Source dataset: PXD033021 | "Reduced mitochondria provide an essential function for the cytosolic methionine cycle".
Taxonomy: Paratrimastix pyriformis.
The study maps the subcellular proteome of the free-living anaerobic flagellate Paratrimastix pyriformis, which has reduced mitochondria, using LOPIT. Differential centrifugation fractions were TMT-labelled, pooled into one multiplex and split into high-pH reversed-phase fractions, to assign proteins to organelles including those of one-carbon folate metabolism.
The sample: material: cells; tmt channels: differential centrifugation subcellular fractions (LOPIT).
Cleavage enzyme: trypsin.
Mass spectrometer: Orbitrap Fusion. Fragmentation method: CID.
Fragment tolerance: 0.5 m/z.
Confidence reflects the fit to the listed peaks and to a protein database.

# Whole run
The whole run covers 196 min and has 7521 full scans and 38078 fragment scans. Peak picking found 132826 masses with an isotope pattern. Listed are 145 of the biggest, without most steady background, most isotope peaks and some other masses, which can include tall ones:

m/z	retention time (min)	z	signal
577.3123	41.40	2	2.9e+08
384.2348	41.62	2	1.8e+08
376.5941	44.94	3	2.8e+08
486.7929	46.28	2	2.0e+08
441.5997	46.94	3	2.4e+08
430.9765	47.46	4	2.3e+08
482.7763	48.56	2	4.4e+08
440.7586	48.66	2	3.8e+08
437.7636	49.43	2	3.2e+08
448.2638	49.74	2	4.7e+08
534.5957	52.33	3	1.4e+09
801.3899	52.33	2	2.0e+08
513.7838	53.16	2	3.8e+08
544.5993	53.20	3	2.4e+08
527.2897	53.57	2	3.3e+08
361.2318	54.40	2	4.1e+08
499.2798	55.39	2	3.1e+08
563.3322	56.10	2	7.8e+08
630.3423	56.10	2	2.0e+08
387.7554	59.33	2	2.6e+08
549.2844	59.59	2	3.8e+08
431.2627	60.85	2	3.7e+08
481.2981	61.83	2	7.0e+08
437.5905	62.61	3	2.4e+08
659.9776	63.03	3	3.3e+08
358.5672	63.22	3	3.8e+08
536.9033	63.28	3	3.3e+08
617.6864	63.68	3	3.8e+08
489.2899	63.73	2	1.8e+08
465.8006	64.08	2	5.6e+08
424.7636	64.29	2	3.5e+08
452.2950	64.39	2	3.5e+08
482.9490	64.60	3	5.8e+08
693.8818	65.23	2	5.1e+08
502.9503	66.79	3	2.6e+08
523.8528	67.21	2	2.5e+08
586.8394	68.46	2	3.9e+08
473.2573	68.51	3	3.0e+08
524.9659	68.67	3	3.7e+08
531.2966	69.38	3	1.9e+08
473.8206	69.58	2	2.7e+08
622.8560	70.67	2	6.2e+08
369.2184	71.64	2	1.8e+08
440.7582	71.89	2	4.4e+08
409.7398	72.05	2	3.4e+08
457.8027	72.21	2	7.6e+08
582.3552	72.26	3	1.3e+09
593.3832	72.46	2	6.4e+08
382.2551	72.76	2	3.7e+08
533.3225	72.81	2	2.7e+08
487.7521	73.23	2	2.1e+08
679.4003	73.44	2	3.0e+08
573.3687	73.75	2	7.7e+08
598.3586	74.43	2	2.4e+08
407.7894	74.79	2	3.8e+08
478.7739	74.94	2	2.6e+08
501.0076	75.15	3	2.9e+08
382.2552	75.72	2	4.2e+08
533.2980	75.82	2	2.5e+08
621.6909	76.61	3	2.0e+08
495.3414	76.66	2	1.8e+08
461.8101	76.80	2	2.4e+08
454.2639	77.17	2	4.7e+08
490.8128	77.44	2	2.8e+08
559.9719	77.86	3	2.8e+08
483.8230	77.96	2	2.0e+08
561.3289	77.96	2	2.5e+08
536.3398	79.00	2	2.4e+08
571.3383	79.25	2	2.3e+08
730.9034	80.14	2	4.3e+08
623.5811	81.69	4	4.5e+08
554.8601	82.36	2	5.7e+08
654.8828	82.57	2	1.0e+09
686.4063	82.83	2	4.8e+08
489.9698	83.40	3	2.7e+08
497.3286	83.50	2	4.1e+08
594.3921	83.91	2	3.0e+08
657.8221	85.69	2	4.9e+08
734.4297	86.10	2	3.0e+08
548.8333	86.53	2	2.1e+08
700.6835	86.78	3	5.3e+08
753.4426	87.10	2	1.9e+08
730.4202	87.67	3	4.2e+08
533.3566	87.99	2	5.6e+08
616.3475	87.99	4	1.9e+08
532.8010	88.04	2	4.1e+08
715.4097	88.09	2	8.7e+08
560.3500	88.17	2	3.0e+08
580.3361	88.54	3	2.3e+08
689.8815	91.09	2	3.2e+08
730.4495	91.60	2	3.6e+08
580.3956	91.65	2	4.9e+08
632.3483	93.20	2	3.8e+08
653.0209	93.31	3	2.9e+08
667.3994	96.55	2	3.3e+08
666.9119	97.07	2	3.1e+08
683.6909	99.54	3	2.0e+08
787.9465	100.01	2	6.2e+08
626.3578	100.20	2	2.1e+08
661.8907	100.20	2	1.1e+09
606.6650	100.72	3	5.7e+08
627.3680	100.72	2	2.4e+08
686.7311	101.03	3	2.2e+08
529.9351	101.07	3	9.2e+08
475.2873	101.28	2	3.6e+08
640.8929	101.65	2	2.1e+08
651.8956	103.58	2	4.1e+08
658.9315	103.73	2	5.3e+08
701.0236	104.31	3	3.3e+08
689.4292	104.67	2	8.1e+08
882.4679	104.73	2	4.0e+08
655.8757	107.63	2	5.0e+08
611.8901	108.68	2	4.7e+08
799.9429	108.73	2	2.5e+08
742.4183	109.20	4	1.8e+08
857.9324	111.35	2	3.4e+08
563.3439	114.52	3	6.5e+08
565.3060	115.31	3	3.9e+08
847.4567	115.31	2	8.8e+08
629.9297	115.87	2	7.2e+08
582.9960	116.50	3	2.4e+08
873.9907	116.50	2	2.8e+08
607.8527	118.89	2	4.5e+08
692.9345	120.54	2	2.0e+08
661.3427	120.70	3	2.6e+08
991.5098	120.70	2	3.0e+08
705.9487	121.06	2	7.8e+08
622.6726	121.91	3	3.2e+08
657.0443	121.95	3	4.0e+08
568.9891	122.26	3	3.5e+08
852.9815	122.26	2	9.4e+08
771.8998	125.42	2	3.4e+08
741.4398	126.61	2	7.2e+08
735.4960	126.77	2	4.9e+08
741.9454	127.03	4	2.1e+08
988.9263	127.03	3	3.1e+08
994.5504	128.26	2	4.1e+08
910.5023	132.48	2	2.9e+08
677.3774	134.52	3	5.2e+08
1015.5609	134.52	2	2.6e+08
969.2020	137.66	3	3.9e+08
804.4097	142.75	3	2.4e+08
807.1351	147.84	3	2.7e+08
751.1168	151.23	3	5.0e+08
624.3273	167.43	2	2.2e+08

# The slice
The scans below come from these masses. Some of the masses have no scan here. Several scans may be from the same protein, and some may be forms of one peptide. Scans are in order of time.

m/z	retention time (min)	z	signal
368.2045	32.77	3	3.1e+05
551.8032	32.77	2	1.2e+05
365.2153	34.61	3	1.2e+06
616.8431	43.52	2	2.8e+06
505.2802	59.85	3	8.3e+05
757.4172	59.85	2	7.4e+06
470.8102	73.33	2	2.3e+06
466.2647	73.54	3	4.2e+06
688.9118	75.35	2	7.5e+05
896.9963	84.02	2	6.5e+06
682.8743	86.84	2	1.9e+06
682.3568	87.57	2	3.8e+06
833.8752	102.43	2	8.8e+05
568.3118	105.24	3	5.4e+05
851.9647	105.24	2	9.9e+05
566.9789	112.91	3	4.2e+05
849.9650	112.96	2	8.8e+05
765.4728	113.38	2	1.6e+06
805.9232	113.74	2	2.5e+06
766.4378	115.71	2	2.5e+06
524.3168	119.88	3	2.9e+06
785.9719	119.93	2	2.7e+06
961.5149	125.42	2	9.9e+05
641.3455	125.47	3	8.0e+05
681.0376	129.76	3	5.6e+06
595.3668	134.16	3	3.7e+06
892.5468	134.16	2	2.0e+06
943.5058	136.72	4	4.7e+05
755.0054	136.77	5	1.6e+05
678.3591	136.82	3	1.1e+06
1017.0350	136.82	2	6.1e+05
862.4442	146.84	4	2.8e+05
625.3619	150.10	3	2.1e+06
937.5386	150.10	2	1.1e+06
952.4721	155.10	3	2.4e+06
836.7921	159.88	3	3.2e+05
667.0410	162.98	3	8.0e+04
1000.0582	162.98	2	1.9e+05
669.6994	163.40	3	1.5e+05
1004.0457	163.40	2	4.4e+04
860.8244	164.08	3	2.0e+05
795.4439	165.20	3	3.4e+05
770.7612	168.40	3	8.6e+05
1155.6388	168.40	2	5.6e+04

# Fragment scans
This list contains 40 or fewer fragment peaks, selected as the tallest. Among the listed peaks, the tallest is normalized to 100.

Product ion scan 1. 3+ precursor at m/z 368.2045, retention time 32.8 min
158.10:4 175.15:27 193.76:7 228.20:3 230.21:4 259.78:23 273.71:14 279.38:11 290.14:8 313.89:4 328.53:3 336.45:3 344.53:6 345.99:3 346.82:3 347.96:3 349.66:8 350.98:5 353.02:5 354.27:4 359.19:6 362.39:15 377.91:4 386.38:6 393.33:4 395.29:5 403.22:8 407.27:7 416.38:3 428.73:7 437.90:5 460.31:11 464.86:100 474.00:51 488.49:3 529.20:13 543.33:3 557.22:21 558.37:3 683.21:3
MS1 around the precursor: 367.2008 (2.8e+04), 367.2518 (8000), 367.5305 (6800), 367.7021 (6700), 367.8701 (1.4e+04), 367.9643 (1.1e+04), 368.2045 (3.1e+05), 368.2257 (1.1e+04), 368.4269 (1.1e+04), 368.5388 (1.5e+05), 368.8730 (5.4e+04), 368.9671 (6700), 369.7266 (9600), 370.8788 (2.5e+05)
Sequence: [+229.1629]-RC[+57.0215]PGLDR - 0.99
From: Leucine-rich repeat and WD repeat-containing protein 1 (PAPYR_3887, A0ABQ8UNY5)
Peaks accounted for: 464.86 is b6(2+), 175.15 is y1, 557.22 is y5, 362.39 is prec-H2O(3+), 273.71 is b2(2+), 529.20 is b2-NH3, 279.38 is y5(2+), 460.31 is y4, 403.22 is y3, 290.14 is y2, 407.27 is b5(2+), 359.19 is y6(2+), 386.38 is b1, 158.10 is y1-NH3, 558.37 is y5 M+1

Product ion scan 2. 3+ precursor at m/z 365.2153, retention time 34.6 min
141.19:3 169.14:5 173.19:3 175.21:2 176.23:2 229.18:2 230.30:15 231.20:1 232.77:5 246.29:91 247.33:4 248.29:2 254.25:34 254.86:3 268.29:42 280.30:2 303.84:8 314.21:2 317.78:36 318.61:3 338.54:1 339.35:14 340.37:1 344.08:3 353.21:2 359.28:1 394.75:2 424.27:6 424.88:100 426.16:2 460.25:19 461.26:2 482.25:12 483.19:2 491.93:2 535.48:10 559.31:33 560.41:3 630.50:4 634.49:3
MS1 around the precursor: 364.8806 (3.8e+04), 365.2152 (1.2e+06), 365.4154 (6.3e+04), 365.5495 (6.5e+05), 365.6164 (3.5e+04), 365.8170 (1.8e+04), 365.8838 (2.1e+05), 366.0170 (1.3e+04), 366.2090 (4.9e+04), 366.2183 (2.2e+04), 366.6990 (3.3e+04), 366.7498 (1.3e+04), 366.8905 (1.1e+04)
Sequence: [+229.1629]-HPAVVDAR - 0.99
From: ubiquitinyl hydrolase 1 (PAPYR_9203, A0ABQ8UD28)
Peaks accounted for: 424.88 is b6(2+), 246.29 is y2, 268.29 is b3(2+), 317.78 is b4(2+), 559.31 is y5, 460.25 is y4 or b7(2+), 339.35 is a1, 535.48 is b3, 232.77 is b2(2+), 630.50 is y6, 634.49 is b4, 560.41 is y5 M+1

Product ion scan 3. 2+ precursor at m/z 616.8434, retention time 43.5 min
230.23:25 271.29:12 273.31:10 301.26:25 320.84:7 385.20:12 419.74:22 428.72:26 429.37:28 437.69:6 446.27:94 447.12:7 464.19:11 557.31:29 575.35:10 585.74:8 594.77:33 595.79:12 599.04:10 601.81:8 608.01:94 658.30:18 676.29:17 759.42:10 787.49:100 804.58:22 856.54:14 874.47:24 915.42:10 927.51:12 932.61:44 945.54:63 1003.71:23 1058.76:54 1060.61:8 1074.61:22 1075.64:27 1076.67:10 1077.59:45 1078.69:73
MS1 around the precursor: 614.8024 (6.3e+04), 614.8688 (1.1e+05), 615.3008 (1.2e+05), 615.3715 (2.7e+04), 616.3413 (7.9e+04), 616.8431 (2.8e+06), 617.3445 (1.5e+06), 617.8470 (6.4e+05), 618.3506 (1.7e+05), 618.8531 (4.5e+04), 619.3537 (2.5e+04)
Sequence: [+229.1629]-AQQTESALR - 0.99
From: ubiquitinyl hydrolase 1 (PAPYR_9203, A0ABQ8UD28)
Peaks accounted for: 787.49 is b5, 446.27 is y4, 608.01 is prec-H2O(2+), 945.54 is b7, 1058.76 is b8, 932.61 is y8, 557.31 is b3, 429.37 is b2, 301.26 is b1, 874.47 is b6, 804.58 is y7, 658.30 is b4, 676.29 is y6, 856.54 is b6-H2O, 271.29 is y2-NH3, 927.51 is b7-H2O, 273.31 is a1, 759.42 is a5, 575.35 is y5, 915.42 is y8-NH3, 447.12 is y4 M+1

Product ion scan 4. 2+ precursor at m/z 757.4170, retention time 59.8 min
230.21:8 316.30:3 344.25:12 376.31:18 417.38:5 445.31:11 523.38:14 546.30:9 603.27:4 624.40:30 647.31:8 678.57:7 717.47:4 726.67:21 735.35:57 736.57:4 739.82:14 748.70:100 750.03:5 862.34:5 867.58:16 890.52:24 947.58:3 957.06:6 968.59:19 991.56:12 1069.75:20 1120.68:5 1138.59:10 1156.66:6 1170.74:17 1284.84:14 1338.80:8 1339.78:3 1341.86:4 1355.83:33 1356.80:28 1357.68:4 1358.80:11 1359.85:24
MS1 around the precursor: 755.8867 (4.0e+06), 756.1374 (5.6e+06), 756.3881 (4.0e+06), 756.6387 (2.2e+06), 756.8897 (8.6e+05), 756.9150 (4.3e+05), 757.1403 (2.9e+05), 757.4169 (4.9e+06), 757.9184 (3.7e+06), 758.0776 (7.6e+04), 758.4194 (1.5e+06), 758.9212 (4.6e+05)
Sequence: [+229.1629]-NTTTNETFK[+229.1629] - 0.99
From: Palmitoyltransferase (PAPYR_3631, A0ABQ8UM32)
Peaks accounted for: 748.70 is prec-H2O(2+), 624.40 is y3, 890.52 is b6, 1069.75 is y7, 968.59 is y6, 376.31 is y1, 1170.74 is y8, 867.58 is y5, 523.38 is y2, 344.25 is b1, 991.56 is b7, 445.31 is b2, 1138.59 is b8, 546.30 is b3, 647.31 is b4, 417.38 is a2, 1120.68 is b8-H2O, 316.30 is a1

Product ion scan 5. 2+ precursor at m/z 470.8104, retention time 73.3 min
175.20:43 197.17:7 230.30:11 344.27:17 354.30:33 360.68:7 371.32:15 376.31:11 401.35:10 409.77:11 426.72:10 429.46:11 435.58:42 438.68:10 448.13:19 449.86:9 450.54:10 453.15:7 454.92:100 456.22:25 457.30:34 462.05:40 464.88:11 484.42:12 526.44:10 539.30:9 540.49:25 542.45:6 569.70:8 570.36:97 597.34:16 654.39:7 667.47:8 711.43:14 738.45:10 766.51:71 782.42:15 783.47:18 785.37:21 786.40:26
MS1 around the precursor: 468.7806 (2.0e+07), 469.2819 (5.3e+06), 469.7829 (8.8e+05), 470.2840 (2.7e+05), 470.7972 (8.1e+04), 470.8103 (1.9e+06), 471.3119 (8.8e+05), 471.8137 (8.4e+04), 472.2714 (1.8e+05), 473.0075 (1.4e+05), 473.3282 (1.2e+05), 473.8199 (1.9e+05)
Sequence: [+229.1629]-GGLLVPR - 0.60; alternatively [+229.1629]-GGLLPVR - 0.10; alternatively other - 0.30
From: H(+)-exporting diphosphatase (PAPYR_2954, A0ABQ8UNG3), if the peptide is right
Peaks accounted for, taking the likeliest candidate: 570.36 is b4, 766.51 is b6, 175.20 is y1, 462.05 is prec-H2O(2+), 457.30 is b3, 344.27 is b2, 597.34 is y5, 371.32 is y3, 484.42 is y4, 429.46 is a3, 654.39 is y6, 542.45 is a4

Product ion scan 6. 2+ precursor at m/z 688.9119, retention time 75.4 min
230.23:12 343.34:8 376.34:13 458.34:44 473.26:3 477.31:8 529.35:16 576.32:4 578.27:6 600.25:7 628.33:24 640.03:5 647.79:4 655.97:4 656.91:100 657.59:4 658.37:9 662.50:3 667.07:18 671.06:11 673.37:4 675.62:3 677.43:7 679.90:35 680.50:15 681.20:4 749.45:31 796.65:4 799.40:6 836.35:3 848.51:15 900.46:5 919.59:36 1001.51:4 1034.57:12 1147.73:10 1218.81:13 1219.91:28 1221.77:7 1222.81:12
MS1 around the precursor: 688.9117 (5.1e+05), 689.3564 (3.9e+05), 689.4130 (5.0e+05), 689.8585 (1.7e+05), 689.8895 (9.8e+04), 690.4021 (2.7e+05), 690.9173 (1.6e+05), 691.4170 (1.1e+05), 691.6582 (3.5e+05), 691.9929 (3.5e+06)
Sequence: [+229.1629]-LDAVGNTTK[+229.1629] - 0.99
From: H(+)-exporting diphosphatase (PAPYR_2954, A0ABQ8UNG3)
Peaks accounted for: 458.34 is b2, 919.59 is y7, 679.90 is prec-H2O(2+), 749.45 is y5, 628.33 is b4, 529.35 is b3, 848.51 is y6, 376.34 is y1, 1034.57 is y8, 477.31 is y2, 343.34 is b1, 799.40 is b6, 578.27 is y3, 900.46 is b7, 1001.51 is b8

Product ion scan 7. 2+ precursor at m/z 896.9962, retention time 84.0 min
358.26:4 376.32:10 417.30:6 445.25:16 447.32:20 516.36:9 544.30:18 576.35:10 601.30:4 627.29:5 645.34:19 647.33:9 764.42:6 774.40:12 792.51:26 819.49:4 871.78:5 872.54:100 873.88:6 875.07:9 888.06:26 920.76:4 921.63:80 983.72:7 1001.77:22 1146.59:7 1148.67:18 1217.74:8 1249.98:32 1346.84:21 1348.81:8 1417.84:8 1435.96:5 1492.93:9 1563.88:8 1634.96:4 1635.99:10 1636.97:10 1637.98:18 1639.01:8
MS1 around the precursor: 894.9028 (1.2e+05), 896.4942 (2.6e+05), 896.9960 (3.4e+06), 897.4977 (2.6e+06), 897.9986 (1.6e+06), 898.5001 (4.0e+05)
Sequence: [+229.1629]-AGSVTFEPQAEAK[+229.1629] - 0.99
From: formate--tetrahydrofolate ligase (PAPYR_5307, A0ABQ8UMU2)
Peaks accounted for: 872.54 is y6, 921.63 is b7, 1249.98 is y9, 792.51 is b6, 888.06 is prec-H2O(2+), 1001.77 is y7, 1346.84 is b11, 447.32 is y2, 645.34 is b5, 1148.67 is y8, 544.30 is b4, 445.25 is b3, 774.40 is b6-H2O, 376.32 is y1, 576.35 is y3, 1492.93 is y12, 647.33 is y4, 516.36 is a4, 1417.84 is b12, 1348.81 is y10, 1217.74 is b10, 1146.59 is b9, 983.72 is y7-H2O, 764.42 is a6, 417.30 is a3, 1435.96 is y11, 627.29 is b5-H2O

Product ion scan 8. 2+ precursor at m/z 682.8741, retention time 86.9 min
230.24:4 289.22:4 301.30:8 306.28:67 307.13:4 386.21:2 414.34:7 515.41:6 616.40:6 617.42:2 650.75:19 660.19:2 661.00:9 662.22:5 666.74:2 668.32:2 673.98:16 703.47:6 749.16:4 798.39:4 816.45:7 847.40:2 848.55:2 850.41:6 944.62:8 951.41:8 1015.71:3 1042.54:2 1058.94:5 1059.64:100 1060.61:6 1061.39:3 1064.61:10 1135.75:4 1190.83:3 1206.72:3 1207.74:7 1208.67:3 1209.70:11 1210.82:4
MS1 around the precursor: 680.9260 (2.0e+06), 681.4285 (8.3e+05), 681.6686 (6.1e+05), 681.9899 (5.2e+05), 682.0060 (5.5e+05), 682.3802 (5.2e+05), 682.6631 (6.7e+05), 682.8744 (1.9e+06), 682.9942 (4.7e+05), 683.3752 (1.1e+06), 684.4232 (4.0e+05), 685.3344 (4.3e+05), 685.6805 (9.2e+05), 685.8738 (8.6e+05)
Sequence: [+229.1629]-ALTTSLQDMR - 0.99
From: formate--tetrahydrofolate ligase (PAPYR_5307, A0ABQ8UMU2)
Peaks accounted for: 1059.64 is b8, 306.28 is y2, 673.98 is prec-H2O(2+), 1064.61 is y9, 944.62 is b7, 951.41 is y8, 301.30 is b1, 816.45 is b6, 414.34 is b2, 703.47 is b5, 1060.61 is b8 M+1, 515.41 is b3, 850.41 is y7, 616.40 is b4, 289.22 is y2-NH3, 1042.54 is b8-NH3, 617.42 is b4 M+1

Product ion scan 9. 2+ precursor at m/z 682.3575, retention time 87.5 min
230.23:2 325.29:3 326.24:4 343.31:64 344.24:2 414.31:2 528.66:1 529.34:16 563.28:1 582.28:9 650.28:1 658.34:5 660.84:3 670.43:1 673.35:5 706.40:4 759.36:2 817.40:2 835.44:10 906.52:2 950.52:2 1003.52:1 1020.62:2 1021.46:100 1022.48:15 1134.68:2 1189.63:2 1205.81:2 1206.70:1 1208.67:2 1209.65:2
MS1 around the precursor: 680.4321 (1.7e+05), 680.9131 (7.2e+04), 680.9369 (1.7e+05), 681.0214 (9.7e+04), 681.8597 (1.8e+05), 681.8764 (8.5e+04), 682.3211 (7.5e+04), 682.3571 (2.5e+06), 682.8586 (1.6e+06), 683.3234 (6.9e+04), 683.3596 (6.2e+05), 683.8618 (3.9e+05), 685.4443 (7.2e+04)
Sequence: [+229.1629]-LADETFDPAR - 0.99
From: ubiquitinyl hydrolase 1 (PAPYR_9203, A0ABQ8UD28)
Peaks accounted for: 1021.46 is y9, 343.31 is b1 or y3, 529.34 is b3, 1022.48 is y9 M+1, 835.44 is y7, 658.34 is b4, 673.35 is prec-H2O(2+), 326.24 is y3-NH3, 706.40 is y6, 325.29 is y3-H2O, 817.40 is y7-H2O, 1189.63 is b9, 414.31 is b2, 906.52 is b6

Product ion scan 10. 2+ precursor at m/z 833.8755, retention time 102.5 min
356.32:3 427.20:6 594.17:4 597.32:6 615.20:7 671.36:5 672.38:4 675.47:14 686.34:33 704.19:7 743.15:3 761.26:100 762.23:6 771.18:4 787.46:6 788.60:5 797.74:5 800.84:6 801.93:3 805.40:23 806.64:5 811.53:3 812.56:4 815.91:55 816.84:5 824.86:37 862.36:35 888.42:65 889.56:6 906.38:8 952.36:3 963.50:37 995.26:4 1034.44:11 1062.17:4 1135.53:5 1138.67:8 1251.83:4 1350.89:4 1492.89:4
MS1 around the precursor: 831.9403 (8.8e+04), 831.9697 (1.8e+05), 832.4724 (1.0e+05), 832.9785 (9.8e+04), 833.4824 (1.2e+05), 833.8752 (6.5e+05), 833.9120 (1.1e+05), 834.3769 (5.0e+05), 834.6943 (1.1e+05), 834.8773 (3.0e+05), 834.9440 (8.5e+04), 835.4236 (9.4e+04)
Sequence: [+42.0106]-MLSASTATTPC[+57.0215]DDVR - 0.90
From: Aladin (PAPYR_3242, A0ABQ8UN41)
Peaks accounted for: 761.26 is y6, 888.42 is b9-H2O, 824.86 is prec-H2O(2+), 963.50 is y8, 862.36 is y7, 686.34 is b7-H2O, 805.40 is b8, 1034.44 is y9, 906.38 is b9, 704.19 is b7, 615.20 is b6-H2O, 427.20 is b4-H2O, 762.23 is y6 M+1, 889.56 is b9-H2O M+1, 787.46 is b8-H2O

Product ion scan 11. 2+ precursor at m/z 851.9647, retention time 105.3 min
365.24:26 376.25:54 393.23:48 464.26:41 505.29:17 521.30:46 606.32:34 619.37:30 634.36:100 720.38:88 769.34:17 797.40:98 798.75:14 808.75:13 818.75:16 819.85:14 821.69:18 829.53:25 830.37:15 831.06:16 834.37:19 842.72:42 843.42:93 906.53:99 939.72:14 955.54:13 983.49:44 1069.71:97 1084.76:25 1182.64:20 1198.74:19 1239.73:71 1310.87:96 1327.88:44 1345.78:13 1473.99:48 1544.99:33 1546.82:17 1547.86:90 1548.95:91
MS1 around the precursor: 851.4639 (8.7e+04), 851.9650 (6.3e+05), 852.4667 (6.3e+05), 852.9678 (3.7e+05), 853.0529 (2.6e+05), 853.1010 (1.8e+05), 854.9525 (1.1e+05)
Sequence: [+229.1629]-YAGLYWTNEK[+229.1629] - 0.99
From: DNA polymerase (PAPYR_2300, A0ABQ8UT51)
Peaks accounted for: 634.36 is b4, 906.53 is y5, 797.40 is b5, 1069.71 is y6, 1310.87 is y9, 843.42 is prec-H2O(2+), 720.38 is y4, 1239.73 is y8, 376.25 is y1, 393.23 is b1, 521.30 is b3, 983.49 is b6, 464.26 is b2, 619.37 is y3, 365.24 is a1, 1084.76 is b7, 1182.64 is y7, 1198.74 is b8, 505.29 is y2, 955.54 is a6

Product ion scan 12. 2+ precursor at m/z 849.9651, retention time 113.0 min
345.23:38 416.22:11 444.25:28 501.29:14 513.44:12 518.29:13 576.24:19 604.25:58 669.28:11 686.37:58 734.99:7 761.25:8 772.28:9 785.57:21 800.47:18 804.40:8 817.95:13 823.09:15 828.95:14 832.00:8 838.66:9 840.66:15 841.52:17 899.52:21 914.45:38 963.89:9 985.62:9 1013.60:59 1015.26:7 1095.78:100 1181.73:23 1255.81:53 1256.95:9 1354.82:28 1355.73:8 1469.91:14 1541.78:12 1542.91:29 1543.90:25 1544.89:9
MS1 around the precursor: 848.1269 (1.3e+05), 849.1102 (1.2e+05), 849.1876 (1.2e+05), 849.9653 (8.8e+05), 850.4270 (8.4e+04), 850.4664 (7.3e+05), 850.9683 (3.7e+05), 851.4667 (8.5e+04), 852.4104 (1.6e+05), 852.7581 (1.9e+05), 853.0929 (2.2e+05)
Sequence: [+229.1629]-DVC[+57.0215]PVNVPAPFVR - 0.99
From: Exportin-T (PAPYR_693, A0ABQ8UU86)
Peaks accounted for: 1095.78 is y10, 1013.60 is b7, 604.25 is b3, 686.37 is y6, 1255.81 is y11, 914.45 is b6, 345.23 is b1, 1354.82 is y12, 444.25 is b2, 1181.73 is b9, 785.57 is y7, 899.52 is y8, 576.24 is a3, 800.47 is b5, 501.29 is y4-NH3, 518.29 is y4, 416.22 is a2, 772.28 is a5, 1256.95 is y11 M+1, 985.62 is a7, 1355.73 is y12 M+1

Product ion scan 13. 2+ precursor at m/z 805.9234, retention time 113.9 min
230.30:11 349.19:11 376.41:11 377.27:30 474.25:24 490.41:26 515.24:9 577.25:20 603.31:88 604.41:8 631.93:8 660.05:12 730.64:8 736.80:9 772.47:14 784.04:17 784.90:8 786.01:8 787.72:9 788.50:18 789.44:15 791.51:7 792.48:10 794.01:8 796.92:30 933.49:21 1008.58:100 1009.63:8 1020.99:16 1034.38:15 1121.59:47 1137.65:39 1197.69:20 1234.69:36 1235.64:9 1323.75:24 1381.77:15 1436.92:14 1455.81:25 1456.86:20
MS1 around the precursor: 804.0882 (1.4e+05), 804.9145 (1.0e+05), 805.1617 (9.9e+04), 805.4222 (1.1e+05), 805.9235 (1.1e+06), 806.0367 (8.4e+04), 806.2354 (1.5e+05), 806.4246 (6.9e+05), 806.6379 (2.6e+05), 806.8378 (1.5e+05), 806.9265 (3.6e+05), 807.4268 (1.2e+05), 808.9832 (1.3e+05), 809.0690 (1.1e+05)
Sequence: [+229.1629]-FISTGGTDEWIR - 0.99
From: Leucine-rich repeat and WD repeat-containing protein 1 (PAPYR_3887, A0ABQ8UNY5)
Peaks accounted for: 1008.58 is b8, 603.31 is y4, 1121.59 is y10, 1137.65 is b9, 1234.69 is y11, 377.27 is b1, 796.92 is prec-H2O(2+), 490.41 is b2, 474.25 is y3, 1323.75 is b10, 933.49 is y8, 1436.92 is b11, 349.19 is a1, 792.48 is b6, 1235.64 is y11 M+1, 1009.63 is b8 M+1, 604.41 is y4 M+1

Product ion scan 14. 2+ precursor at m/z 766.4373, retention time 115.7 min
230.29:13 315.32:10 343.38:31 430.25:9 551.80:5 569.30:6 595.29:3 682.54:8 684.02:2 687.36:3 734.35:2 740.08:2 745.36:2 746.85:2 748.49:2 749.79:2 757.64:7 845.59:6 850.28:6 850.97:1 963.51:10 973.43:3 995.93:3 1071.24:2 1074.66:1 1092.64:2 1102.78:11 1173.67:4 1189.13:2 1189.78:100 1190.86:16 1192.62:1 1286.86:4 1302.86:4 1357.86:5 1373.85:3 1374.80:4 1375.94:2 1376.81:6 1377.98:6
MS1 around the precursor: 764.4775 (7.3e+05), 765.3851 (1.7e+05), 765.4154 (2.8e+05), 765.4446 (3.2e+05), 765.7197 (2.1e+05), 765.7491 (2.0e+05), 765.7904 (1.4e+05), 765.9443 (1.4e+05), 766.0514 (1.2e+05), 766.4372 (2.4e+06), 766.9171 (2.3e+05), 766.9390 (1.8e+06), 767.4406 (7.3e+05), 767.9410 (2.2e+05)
Sequence: [+229.1629]-LPELYQEAIAR - 0.99
From: DNA polymerase (PAPYR_2300, A0ABQ8UT51)
Peaks accounted for: 1189.78 is y10, 343.38 is b1, 1190.86 is y10 M+1, 1102.78 is b7, 315.32 is a1, 963.51 is y8, 430.25 is y4, 682.54 is b4, 757.64 is prec-H2O(2+), 845.59 is b5, 569.30 is b3, 1357.86 is b10, 1173.67 is b8, 1286.86 is b9, 595.29 is y10(2+), 687.36 is y6, 973.43 is b6

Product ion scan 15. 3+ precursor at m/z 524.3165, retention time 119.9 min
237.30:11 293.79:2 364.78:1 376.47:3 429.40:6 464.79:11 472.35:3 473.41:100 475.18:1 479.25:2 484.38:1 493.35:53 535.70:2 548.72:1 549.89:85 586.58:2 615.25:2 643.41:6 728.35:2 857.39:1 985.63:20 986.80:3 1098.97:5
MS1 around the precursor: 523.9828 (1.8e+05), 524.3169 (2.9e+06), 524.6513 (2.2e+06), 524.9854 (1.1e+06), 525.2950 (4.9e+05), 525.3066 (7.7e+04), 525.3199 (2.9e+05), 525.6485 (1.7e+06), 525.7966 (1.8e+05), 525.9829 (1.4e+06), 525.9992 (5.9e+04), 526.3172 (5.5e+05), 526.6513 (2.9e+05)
Sequence: [+229.1629]-GWAALEAGLPK[+229.1629] - 0.99
From: Leucine-rich repeat and WD repeat-containing protein 1 (PAPYR_3887, A0ABQ8UNY5)
Peaks accounted for: 473.41 is y2 or b2, 549.89 is y9(2+) or b9(2+), 493.35 is b8(2+), 985.63 is b8, 464.79 is b7(2+), 237.30 is y2(2+) or b2(2+), 429.40 is b6(2+), 986.80 is b8 M+1, 376.47 is y1, 615.25 is b4, 728.35 is b5, 586.58 is y3

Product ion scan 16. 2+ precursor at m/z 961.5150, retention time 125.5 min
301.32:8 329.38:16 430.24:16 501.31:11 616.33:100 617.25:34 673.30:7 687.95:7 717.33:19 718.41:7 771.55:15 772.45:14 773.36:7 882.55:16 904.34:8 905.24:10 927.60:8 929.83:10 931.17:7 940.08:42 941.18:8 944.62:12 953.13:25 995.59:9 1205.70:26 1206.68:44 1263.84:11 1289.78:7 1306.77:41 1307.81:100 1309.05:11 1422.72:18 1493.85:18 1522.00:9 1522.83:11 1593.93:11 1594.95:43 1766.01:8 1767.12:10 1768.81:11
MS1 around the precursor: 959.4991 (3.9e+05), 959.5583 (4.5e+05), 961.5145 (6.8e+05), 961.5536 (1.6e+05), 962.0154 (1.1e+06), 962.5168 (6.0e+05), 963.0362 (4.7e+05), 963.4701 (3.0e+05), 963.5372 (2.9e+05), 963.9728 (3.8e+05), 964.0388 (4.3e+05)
Sequence: [+229.1629]-VTADTPILGNYFPER - 0.99
From: Cell surface glycoprotein (PAPYR_836, A0ABQ8UUL5)
Peaks accounted for: 616.33 is b4, 1306.77 is y11, 617.25 is b4 M+1, 1205.70 is y10, 717.33 is b5, 1493.85 is a12, 430.24 is b2, 882.55 is y7, 329.38 is b1, 501.31 is b3, 1593.93 is y14, 995.59 is y8, 1522.00 is b12, 927.60 is b7, 301.32 is a1, 687.95 is b11(2+), 1289.78 is y11-NH3, 718.41 is b5 M+1

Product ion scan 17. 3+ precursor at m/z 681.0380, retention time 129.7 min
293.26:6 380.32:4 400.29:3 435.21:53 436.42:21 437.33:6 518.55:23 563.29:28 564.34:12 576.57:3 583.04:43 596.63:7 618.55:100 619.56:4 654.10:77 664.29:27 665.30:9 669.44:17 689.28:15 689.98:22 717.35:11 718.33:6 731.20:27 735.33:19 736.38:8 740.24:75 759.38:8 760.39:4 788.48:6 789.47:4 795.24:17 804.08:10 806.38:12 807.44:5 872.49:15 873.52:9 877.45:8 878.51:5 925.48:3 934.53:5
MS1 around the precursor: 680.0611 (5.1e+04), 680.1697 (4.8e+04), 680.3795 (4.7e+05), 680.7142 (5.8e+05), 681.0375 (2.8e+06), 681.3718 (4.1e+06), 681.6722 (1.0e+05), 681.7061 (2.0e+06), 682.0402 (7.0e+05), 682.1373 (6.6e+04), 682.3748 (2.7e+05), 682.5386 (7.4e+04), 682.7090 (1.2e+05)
Sequence: unknown

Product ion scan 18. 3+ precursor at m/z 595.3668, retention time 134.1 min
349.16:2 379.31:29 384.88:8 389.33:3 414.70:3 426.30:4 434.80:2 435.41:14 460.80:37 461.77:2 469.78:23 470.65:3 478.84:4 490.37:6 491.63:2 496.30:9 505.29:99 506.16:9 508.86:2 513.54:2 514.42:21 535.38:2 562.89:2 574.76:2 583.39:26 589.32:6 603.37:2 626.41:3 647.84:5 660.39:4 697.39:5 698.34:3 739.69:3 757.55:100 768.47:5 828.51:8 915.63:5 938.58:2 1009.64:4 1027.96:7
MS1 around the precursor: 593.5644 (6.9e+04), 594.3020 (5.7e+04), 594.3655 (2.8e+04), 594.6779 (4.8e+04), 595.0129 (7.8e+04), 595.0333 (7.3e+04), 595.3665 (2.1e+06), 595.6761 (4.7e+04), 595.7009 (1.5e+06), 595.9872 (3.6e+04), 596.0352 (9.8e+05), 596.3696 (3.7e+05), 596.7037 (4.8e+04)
Sequence: [+229.1629]-LLGLAATSAPGLTTLR - 0.99
From: Leucine-rich repeat and WD repeat-containing protein 1 (PAPYR_3887, A0ABQ8UNY5)
Peaks accounted for: 757.55 is y7, 505.29 is b9-H2O(2+), 379.31 is y7(2+), 469.78 is b8-H2O(2+), 514.42 is b9(2+), 435.41 is b7(2+), 496.30 is b3-NH3, 828.51 is y8, 490.37 is y4, 697.39 is b5, 647.84 is b12(2+), 768.47 is b6, 915.63 is y9, 1009.64 is b9-H2O, 478.84 is b8(2+), 660.39 is y6, 698.34 is b5 M+1, 626.41 is b4, 414.70 is y8(2+), 389.33 is y3, 508.86 is y10(2+), 562.89 is b10(2+), 603.37 is y5

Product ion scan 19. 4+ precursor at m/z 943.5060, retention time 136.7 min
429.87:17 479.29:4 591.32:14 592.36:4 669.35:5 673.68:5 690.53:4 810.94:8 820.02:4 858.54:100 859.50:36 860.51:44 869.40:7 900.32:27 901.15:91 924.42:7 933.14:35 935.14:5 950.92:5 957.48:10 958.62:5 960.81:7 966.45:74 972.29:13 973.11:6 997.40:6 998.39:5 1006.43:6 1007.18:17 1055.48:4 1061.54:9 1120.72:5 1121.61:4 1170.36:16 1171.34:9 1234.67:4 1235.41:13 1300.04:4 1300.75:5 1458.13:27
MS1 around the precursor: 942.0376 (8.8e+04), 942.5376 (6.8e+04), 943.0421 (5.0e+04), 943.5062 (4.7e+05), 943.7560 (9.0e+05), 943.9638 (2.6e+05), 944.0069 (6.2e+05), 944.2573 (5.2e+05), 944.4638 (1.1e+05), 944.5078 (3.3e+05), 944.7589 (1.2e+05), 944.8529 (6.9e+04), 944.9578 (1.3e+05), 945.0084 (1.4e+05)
Sequence: [+229.1629]-LDPQLLAAQQAAGHGVPDPMVEMNTVPAVSQK[+229.1629] - 0.90
From: Leucine-rich repeat and WD repeat-containing protein 1 (PAPYR_3887, A0ABQ8UNY5)
Peaks accounted for: 858.54 is y6, 859.50 is y6 M+1, 900.32 is b16(2+), 429.87 is y6(2+), 1170.36 is b21(2+), 591.32 is y3, 957.48 is y7, 997.40 is b18-H2O(2+), 1006.43 is b18(2+), 1120.72 is b20(2+), 958.62 is y7 M+1, 690.53 is y4, 1234.67 is b22(2+), 592.36 is y3 M+1, 1300.04 is b23(2+), 479.29 is y7(2+)

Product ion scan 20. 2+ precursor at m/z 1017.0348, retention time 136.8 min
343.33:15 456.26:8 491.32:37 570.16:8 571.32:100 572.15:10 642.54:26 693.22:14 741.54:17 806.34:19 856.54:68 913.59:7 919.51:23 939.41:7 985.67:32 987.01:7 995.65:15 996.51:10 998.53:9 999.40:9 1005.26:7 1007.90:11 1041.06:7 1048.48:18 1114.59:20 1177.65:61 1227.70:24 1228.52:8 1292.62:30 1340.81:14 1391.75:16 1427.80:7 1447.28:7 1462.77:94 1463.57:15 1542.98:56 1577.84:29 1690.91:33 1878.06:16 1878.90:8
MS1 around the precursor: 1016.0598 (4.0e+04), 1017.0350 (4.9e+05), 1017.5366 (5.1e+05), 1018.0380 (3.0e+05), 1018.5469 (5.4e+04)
Sequence: [+229.1629]-ILDAVDEEIISDSATGR - 0.99
From: Exportin-T (PAPYR_693, A0ABQ8UU86)
Peaks accounted for: 571.32 is b3, 1462.77 is y14, 856.54 is b6, 1177.65 is y11, 1542.98 is b12, 491.32 is y5, 1690.91 is y16, 985.67 is b7, 1292.62 is y12, 1577.84 is y15, 642.54 is b4, 1227.70 is b9, 919.51 is y9, 1114.59 is b8, 806.34 is y8, 1048.48 is y10, 741.54 is b5, 1391.75 is y13, 343.33 is b1, 1463.57 is y14 M+1, 693.22 is y7, 1340.81 is b10, 1007.90 is prec-H2O(2+), 572.15 is b3 M+1, 456.26 is b2, 1228.52 is b9 M+1, 1427.80 is b11

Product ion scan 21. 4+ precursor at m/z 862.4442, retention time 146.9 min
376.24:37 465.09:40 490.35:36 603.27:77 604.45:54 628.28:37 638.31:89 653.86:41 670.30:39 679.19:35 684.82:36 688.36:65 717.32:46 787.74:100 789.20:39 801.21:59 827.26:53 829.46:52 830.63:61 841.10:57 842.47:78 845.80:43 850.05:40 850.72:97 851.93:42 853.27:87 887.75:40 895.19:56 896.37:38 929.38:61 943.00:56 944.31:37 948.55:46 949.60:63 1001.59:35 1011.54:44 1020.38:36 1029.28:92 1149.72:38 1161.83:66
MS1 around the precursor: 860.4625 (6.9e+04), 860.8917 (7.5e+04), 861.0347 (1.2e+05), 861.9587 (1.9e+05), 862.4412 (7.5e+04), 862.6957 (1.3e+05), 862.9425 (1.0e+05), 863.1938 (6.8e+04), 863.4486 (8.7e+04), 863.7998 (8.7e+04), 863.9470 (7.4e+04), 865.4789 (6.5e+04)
Sequence: [+229.1629]-GMQAALGAMQSDPEAQAMGQLSAQQLLDK[+229.1629] - 0.90
From: FAD-binding protein (PAPYR_5063, A0ABQ8UIF5)
Peaks accounted for: 1029.28 is y17(2+), 688.36 is b5, 929.38 is b8, 717.32 is y4, 944.31 is b17(2+), 376.24 is y1

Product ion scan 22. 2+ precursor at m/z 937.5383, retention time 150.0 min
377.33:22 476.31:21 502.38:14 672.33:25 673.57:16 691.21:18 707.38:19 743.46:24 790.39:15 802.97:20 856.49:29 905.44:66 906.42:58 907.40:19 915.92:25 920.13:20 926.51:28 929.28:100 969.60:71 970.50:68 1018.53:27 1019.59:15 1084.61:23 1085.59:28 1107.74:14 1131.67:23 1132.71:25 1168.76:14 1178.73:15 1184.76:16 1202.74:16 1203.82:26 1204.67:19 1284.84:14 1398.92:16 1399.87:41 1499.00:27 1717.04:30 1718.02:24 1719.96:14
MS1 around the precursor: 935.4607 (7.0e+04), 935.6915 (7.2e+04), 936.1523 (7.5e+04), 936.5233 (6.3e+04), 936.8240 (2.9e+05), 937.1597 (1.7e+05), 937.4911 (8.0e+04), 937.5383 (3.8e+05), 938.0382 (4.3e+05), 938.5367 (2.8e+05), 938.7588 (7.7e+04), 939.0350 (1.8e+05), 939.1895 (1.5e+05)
Sequence: [+229.1629]-FVNTVDLLAGLGAQAR - 0.99
From: Aladin (PAPYR_3242, A0ABQ8UN41)
Peaks accounted for: 969.60 is y10, 905.44 is b6, 856.49 is y9, 1018.53 is b7, 672.33 is y7, 743.46 is y8, 1084.61 is y11, 1131.67 is b8, 377.33 is b1, 476.31 is b2, 1184.76 is b9-H2O, 1398.92 is y14, 1202.74 is b9, 1019.59 is b7 M+1, 790.39 is b5, 1284.84 is y13, 502.38 is y5

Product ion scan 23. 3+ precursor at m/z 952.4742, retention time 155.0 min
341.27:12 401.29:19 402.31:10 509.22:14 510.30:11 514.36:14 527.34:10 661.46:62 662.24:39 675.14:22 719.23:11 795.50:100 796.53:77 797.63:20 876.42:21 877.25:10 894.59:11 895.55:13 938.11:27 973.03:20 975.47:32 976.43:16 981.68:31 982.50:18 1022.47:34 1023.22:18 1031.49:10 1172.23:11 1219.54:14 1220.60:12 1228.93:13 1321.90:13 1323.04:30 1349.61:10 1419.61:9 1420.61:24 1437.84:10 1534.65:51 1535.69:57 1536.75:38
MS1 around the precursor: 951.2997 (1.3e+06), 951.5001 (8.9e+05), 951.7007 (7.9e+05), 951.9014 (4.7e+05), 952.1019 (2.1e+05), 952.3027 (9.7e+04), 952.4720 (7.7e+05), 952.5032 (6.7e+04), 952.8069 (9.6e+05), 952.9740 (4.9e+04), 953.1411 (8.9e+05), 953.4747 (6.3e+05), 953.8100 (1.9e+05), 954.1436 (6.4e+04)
Sequence: [+229.1629]-DSEADEVDEEADPDQSVPLALLLR - 0.90
From: Leucine-rich repeat and WD repeat-containing protein 1 (PAPYR_3887, A0ABQ8UNY5)
Peaks accounted for: 795.50 is y7, 661.46 is y12(2+), 1535.69 is b12 M+1, 1534.65 is b12, 975.47 is b7, 981.68 is y9, 938.11 is b15(2+), 876.42 is b6, 401.29 is y3, 982.50 is y9 M+1, 976.43 is b7 M+1, 1219.54 is b9, 514.36 is y4, 1321.90 is y12, 1220.60 is b9 M+1, 894.59 is y8, 719.23 is y13(2+), 877.25 is b6 M+1, 1419.61 is b11

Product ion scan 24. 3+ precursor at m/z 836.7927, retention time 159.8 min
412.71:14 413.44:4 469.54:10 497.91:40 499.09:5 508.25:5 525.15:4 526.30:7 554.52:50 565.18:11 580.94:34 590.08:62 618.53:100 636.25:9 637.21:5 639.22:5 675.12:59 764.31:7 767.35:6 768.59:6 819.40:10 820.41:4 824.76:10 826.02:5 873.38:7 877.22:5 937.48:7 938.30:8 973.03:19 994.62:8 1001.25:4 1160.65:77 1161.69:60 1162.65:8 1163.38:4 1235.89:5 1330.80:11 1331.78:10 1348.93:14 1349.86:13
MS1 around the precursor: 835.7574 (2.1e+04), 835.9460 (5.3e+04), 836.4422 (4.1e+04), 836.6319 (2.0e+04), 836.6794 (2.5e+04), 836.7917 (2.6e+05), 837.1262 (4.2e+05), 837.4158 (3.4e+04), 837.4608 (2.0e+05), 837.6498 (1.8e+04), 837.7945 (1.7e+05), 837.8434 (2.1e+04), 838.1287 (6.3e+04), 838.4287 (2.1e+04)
Sequence: [+229.1629]-GAPALQGLGLAGLPWLQAGDAM[+15.9949]R - 0.99
From: Leucine-rich repeat and WD repeat-containing protein 1 (PAPYR_3887, A0ABQ8UNY5)
Peaks accounted for: 618.53 is b12(2+), 1160.65 is y10, 590.08 is b11(2+), 1161.69 is y10 M+1, 675.12 is b13(2+), 554.52 is b10(2+), 497.91 is b9(2+), 580.94 is y10(2+) or b11-H2O(2+), 973.03 is b18(2+), 1348.93 is b13, 1349.86 is b13 M+1, 1330.80 is y12 or b13-H2O, 565.18 is y5, 824.76 is b7, 469.54 is b8(2+), 636.25 is y6, 994.62 is b9, 937.48 is b8, 764.31 is y7, 873.38 is b16(2+), 526.30 is b4, 767.35 is b6, 1235.89 is b12, 637.21 is y6 M+1, 508.25 is y4, 1001.25 is b19(2+)

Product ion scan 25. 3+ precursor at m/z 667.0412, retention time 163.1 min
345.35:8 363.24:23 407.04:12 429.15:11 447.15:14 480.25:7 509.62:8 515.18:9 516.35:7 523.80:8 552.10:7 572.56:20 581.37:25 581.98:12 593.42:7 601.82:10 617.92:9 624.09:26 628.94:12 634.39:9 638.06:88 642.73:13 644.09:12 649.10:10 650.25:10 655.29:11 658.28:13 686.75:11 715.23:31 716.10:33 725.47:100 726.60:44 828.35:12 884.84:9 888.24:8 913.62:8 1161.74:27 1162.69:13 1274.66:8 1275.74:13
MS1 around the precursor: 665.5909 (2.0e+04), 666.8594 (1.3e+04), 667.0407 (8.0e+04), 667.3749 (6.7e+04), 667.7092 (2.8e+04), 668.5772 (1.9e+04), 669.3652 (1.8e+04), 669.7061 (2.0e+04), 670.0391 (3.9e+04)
Sequence: [+229.1629]-EGLDAPFSDIPLGLLGR - 0.90
From: Leucine-rich repeat and WD repeat-containing protein 1 (PAPYR_3887, A0ABQ8UNY5)
Peaks accounted for: 725.47 is y7, 638.06 is b10(2+), 726.60 is y7 M+1, 715.23 is b5, 1161.74 is b9, 581.37 is b9(2+), 363.24 is y7(2+), 1162.69 is b9 M+1, 642.73 is y12(2+), 828.35 is b14(2+), 644.09 is b4, 628.94 is b10-H2O(2+), 686.75 is b11(2+), 884.84 is b15(2+), 515.18 is y5, 523.80 is b8(2+), 1274.66 is b10, 345.35 is y3, 480.25 is b7(2+)

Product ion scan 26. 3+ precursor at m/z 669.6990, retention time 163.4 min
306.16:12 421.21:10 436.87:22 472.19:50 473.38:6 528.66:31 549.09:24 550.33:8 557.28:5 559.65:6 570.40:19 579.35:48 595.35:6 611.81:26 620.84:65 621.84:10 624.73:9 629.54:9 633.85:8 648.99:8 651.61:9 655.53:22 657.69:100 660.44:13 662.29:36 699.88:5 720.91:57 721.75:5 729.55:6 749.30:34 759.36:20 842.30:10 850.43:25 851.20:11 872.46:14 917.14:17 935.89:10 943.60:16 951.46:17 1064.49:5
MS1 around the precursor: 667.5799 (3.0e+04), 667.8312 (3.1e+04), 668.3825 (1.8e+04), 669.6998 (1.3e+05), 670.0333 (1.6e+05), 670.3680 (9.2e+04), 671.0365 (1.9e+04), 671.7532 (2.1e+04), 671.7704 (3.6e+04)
Compared with scan 8, the neutral mass is about 642.34 Da heavier. Shared peaks include scan 8's y2, y7, y8 and y9. Shifted by that mass: that scan's b1 to 943.60 (b7 here).
Sequence: [+229.1629]-EVMAVLALTTSLQDMR - 0.99
From: formate--tetrahydrofolate ligase (PAPYR_5307, A0ABQ8UMU2)
Peaks accounted for: 620.84 is b10-H2O(2+), 720.91 is b12-H2O(2+), 579.35 is b9(2+), 662.29 is y5, 749.30 is y6, 528.66 is b8(2+), 850.43 is y7, 436.87 is b6(2+), 759.36 is b5, 570.40 is b9-H2O(2+), 951.46 is y8, 917.14 is b15(2+), 943.60 is b7, 872.46 is b6, 660.44 is b4, 306.16 is y2, 421.21 is y3, 624.73 is y11(2+), 1064.49 is y9

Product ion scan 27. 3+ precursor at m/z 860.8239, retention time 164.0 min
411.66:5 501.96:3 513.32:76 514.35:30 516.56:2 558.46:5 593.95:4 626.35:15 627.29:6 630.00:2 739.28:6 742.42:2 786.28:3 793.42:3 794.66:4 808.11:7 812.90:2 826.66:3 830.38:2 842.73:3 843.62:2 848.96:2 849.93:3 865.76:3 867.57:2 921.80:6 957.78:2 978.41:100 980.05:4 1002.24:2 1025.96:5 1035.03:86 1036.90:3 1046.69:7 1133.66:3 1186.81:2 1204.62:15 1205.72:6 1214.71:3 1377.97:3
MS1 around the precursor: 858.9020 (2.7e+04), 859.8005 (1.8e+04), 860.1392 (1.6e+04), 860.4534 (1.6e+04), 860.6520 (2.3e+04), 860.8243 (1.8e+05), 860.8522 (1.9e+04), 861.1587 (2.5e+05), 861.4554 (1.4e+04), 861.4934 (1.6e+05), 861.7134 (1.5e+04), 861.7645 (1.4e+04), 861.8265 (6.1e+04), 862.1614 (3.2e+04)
Sequence: [+229.1629]-SLAAGSGDSASAPSLLVQLLPQLR - 0.90
From: Leucine-rich repeat and WD repeat-containing protein 1 (PAPYR_3887, A0ABQ8UNY5)
Peaks accounted for: 978.41 is b19(2+), 1035.03 is b20(2+), 513.32 is y4, 514.35 is y4 M+1, 1204.62 is b12, 626.35 is y5, 808.11 is b16(2+), 1046.69 is b10, 921.80 is b18(2+), 1205.72 is b12 M+1, 627.29 is y5 M+1, 593.95 is b12-H2O(2+), 1133.66 is b11, 867.57 is y7, 742.42 is b15-H2O(2+)

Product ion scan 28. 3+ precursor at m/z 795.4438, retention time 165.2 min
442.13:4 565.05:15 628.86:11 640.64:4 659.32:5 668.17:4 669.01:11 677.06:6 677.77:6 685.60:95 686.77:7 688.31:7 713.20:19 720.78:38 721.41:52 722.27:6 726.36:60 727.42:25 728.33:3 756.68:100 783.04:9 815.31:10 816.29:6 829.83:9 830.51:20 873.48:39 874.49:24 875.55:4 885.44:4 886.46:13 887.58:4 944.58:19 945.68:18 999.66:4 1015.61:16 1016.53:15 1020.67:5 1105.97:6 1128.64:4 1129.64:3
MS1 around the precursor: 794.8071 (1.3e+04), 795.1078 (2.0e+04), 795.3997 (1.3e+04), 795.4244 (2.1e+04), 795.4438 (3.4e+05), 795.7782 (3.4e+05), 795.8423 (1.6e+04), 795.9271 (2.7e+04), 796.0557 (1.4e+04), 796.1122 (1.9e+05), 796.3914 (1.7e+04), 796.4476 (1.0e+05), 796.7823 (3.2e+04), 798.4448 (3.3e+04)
Sequence: [+229.1629]-SNEVGVALEQLAAFPAAAAGLR - 0.90
From: Uncharacterized protein (PAPYR_9569, A0ABQ8U839)
Peaks accounted for: 756.68 is b13(2+), 685.60 is b11(2+), 726.36 is y8, 873.48 is y9, 720.78 is b12(2+), 727.42 is y8 M+1, 874.49 is y9 M+1, 944.58 is y10, 1015.61 is y11, 565.05 is y12(2+), 886.46 is b7, 628.86 is y13(2+), 815.31 is b6, 829.83 is b14(2+), 816.29 is b6 M+1, 1020.67 is b19(2+), 659.32 is b4, 999.66 is b8, 887.58 is b7 M+1

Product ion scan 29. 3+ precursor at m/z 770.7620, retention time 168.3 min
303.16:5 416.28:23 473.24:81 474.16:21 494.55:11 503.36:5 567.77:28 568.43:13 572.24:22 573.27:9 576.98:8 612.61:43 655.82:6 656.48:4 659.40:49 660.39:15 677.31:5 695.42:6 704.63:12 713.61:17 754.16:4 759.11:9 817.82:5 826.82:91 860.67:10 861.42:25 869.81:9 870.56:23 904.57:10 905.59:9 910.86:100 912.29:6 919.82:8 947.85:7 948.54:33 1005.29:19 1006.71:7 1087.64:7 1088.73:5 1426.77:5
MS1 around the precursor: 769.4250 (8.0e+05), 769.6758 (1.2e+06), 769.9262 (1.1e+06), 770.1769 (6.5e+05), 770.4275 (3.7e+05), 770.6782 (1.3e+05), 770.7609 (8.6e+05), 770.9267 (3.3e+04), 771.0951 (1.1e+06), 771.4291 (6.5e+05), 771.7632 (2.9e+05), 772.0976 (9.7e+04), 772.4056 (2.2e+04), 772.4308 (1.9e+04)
Sequence: [+229.1629]-AGATFGGLTFASDLLSVGLQR - 0.90
From: Mitochondrial import inner membrane translocase subunit TIM22 (PAPYR_9, M4QSK9)
Peaks accounted for: 910.86 is b17-H2O(2+), 826.82 is b15(2+), 473.24 is y4, 659.40 is y6, 612.61 is b11(2+), 567.77 is b10-H2O(2+), 861.42 is b16-H2O(2+) or b16-NH3(2+), 416.28 is y3, 572.24 is y5, 474.16 is y4 M+1, 713.61 is b13(2+), 660.39 is y6 M+1, 904.57 is b8, 573.27 is y5 M+1, 869.81 is b16(2+), 576.98 is b10(2+), 919.82 is b17(2+), 947.85 is b18(2+), 1087.64 is y10, 655.82 is b12(2+), 677.31 is b5, 503.36 is b9(2+), 1088.73 is y10 M+1, 303.16 is y2

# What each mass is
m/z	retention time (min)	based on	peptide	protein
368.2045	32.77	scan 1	[+229.1629]-RC[+57.0215]PGLDR	Leucine-rich repeat and WD repeat-containing protein 1 (A0ABQ8UNY5)
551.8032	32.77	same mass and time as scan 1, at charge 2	[+229.1629]-RC[+57.0215]PGLDR	Leucine-rich repeat and WD repeat-containing protein 1 (A0ABQ8UNY5)
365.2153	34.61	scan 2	[+229.1629]-HPAVVDAR	ubiquitinyl hydrolase 1 (A0ABQ8UD28)
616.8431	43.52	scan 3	[+229.1629]-AQQTESALR	ubiquitinyl hydrolase 1 (A0ABQ8UD28)
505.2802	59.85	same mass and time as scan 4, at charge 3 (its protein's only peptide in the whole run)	[+229.1629]-NTTTNETFK[+229.1629]	Palmitoyltransferase (A0ABQ8UM32) (rests on one peptide)
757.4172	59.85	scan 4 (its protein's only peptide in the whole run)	[+229.1629]-NTTTNETFK[+229.1629]	Palmitoyltransferase (A0ABQ8UM32) (rests on one peptide)
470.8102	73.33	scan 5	[+229.1629]-GGLLVPR (uncertain)	H(+)-exporting diphosphatase (A0ABQ8UNG3), if the peptide is right
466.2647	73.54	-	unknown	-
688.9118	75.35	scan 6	[+229.1629]-LDAVGNTTK[+229.1629]	H(+)-exporting diphosphatase (A0ABQ8UNG3)
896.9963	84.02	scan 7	[+229.1629]-AGSVTFEPQAEAK[+229.1629]	formate--tetrahydrofolate ligase (A0ABQ8UMU2)
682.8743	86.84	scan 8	[+229.1629]-ALTTSLQDMR	formate--tetrahydrofolate ligase (A0ABQ8UMU2)
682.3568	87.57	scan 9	[+229.1629]-LADETFDPAR	ubiquitinyl hydrolase 1 (A0ABQ8UD28)
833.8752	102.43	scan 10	[+42.0106]-MLSASTATTPC[+57.0215]DDVR	Aladin (A0ABQ8UN41)
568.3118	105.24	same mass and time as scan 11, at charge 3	[+229.1629]-YAGLYWTNEK[+229.1629]	DNA polymerase (A0ABQ8UT51)
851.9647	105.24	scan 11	[+229.1629]-YAGLYWTNEK[+229.1629]	DNA polymerase (A0ABQ8UT51)
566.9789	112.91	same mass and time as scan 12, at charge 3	[+229.1629]-DVC[+57.0215]PVNVPAPFVR	Exportin-T (A0ABQ8UU86)
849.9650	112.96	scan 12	[+229.1629]-DVC[+57.0215]PVNVPAPFVR	Exportin-T (A0ABQ8UU86)
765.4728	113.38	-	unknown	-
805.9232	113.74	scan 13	[+229.1629]-FISTGGTDEWIR	Leucine-rich repeat and WD repeat-containing protein 1 (A0ABQ8UNY5)
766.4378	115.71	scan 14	[+229.1629]-LPELYQEAIAR	DNA polymerase (A0ABQ8UT51)
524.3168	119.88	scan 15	[+229.1629]-GWAALEAGLPK[+229.1629]	Leucine-rich repeat and WD repeat-containing protein 1 (A0ABQ8UNY5)
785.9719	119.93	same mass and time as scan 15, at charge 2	[+229.1629]-GWAALEAGLPK[+229.1629]	Leucine-rich repeat and WD repeat-containing protein 1 (A0ABQ8UNY5)
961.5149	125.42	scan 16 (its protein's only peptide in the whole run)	[+229.1629]-VTADTPILGNYFPER	Cell surface glycoprotein (A0ABQ8UUL5) (rests on one peptide)
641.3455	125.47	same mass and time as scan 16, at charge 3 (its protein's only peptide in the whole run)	[+229.1629]-VTADTPILGNYFPER	Cell surface glycoprotein (A0ABQ8UUL5) (rests on one peptide)
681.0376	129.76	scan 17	unknown	-
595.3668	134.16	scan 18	[+229.1629]-LLGLAATSAPGLTTLR	Leucine-rich repeat and WD repeat-containing protein 1 (A0ABQ8UNY5)
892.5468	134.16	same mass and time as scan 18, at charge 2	[+229.1629]-LLGLAATSAPGLTTLR	Leucine-rich repeat and WD repeat-containing protein 1 (A0ABQ8UNY5)
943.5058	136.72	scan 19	[+229.1629]-LDPQLLAAQQAAGHGVPDPMVEMNTVPAVSQK[+229.1629]	Leucine-rich repeat and WD repeat-containing protein 1 (A0ABQ8UNY5)
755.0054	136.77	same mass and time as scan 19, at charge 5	[+229.1629]-LDPQLLAAQQAAGHGVPDPMVEMNTVPAVSQK[+229.1629]	Leucine-rich repeat and WD repeat-containing protein 1 (A0ABQ8UNY5)
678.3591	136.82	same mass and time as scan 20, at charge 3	[+229.1629]-ILDAVDEEIISDSATGR	Exportin-T (A0ABQ8UU86)
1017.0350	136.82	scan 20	[+229.1629]-ILDAVDEEIISDSATGR	Exportin-T (A0ABQ8UU86)
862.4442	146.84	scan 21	[+229.1629]-GMQAALGAMQSDPEAQAMGQLSAQQLLDK[+229.1629]	FAD-binding protein (A0ABQ8UIF5)
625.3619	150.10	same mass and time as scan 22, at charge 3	[+229.1629]-FVNTVDLLAGLGAQAR	Aladin (A0ABQ8UN41)
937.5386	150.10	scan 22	[+229.1629]-FVNTVDLLAGLGAQAR	Aladin (A0ABQ8UN41)
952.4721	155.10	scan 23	[+229.1629]-DSEADEVDEEADPDQSVPLALLLR	Leucine-rich repeat and WD repeat-containing protein 1 (A0ABQ8UNY5)
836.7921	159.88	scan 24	[+229.1629]-GAPALQGLGLAGLPWLQAGDAM[+15.9949]R	Leucine-rich repeat and WD repeat-containing protein 1 (A0ABQ8UNY5)
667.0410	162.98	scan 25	[+229.1629]-EGLDAPFSDIPLGLLGR	Leucine-rich repeat and WD repeat-containing protein 1 (A0ABQ8UNY5)
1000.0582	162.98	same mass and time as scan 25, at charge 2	[+229.1629]-EGLDAPFSDIPLGLLGR	Leucine-rich repeat and WD repeat-containing protein 1 (A0ABQ8UNY5)
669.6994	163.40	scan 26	[+229.1629]-EVMAVLALTTSLQDMR	formate--tetrahydrofolate ligase (A0ABQ8UMU2)
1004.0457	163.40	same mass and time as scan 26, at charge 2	[+229.1629]-EVMAVLALTTSLQDMR	formate--tetrahydrofolate ligase (A0ABQ8UMU2)
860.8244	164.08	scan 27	[+229.1629]-SLAAGSGDSASAPSLLVQLLPQLR	Leucine-rich repeat and WD repeat-containing protein 1 (A0ABQ8UNY5)
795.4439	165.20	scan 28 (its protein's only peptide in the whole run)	[+229.1629]-SNEVGVALEQLAAFPAAAAGLR	Uncharacterized protein (A0ABQ8U839) (rests on one peptide)
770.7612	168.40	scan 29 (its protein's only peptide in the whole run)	[+229.1629]-AGATFGGLTFASDLLSVGLQR	Mitochondrial import inner membrane translocase subunit TIM22 (M4QSK9) (rests on one peptide)
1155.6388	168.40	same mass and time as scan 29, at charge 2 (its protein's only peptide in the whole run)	[+229.1629]-AGATFGGLTFASDLLSVGLQR	Mitochondrial import inner membrane translocase subunit TIM22 (M4QSK9) (rests on one peptide)

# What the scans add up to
- Scans 1, 13, 15, 18, 19, 23, 24, 25 and 27: 9 peptides of Leucine-rich repeat and WD repeat-containing protein 1 (PAPYR_3887, A0ABQ8UNY5). These scans cover residues 19-50, 61-72, 262-285, 655-665, 672-688, 760-775, 850-856, 941-963 and 979-1002 of its 1120 residues.
- Scans 2, 3 and 9: 3 peptides of ubiquitinyl hydrolase 1 (PAPYR_9203, A0ABQ8UD28). These scans cover residues 130-139, 999-1006 and 1163-1171 of its 1225 residues.
- Scans 7, 8 and 26: 3 peptides of formate--tetrahydrofolate ligase (PAPYR_5307, A0ABQ8UMU2). These scans cover residues 258-273 and 540-552 of its 639 residues.
- Scans 10 and 22: 2 peptides of Aladin (PAPYR_3242, A0ABQ8UN41). These scans cover residues 1-15 and 682-697 of its 801 residues.
- Scans 11 and 14: 2 peptides of DNA polymerase (PAPYR_2300, A0ABQ8UT51). These scans cover residues 787-796 and 1133-1143 of its 1203 residues.
- Scans 12 and 20: 2 peptides of Exportin-T (PAPYR_693, A0ABQ8UU86). These scans cover residues 92-104 and 148-164 of its 288 residues.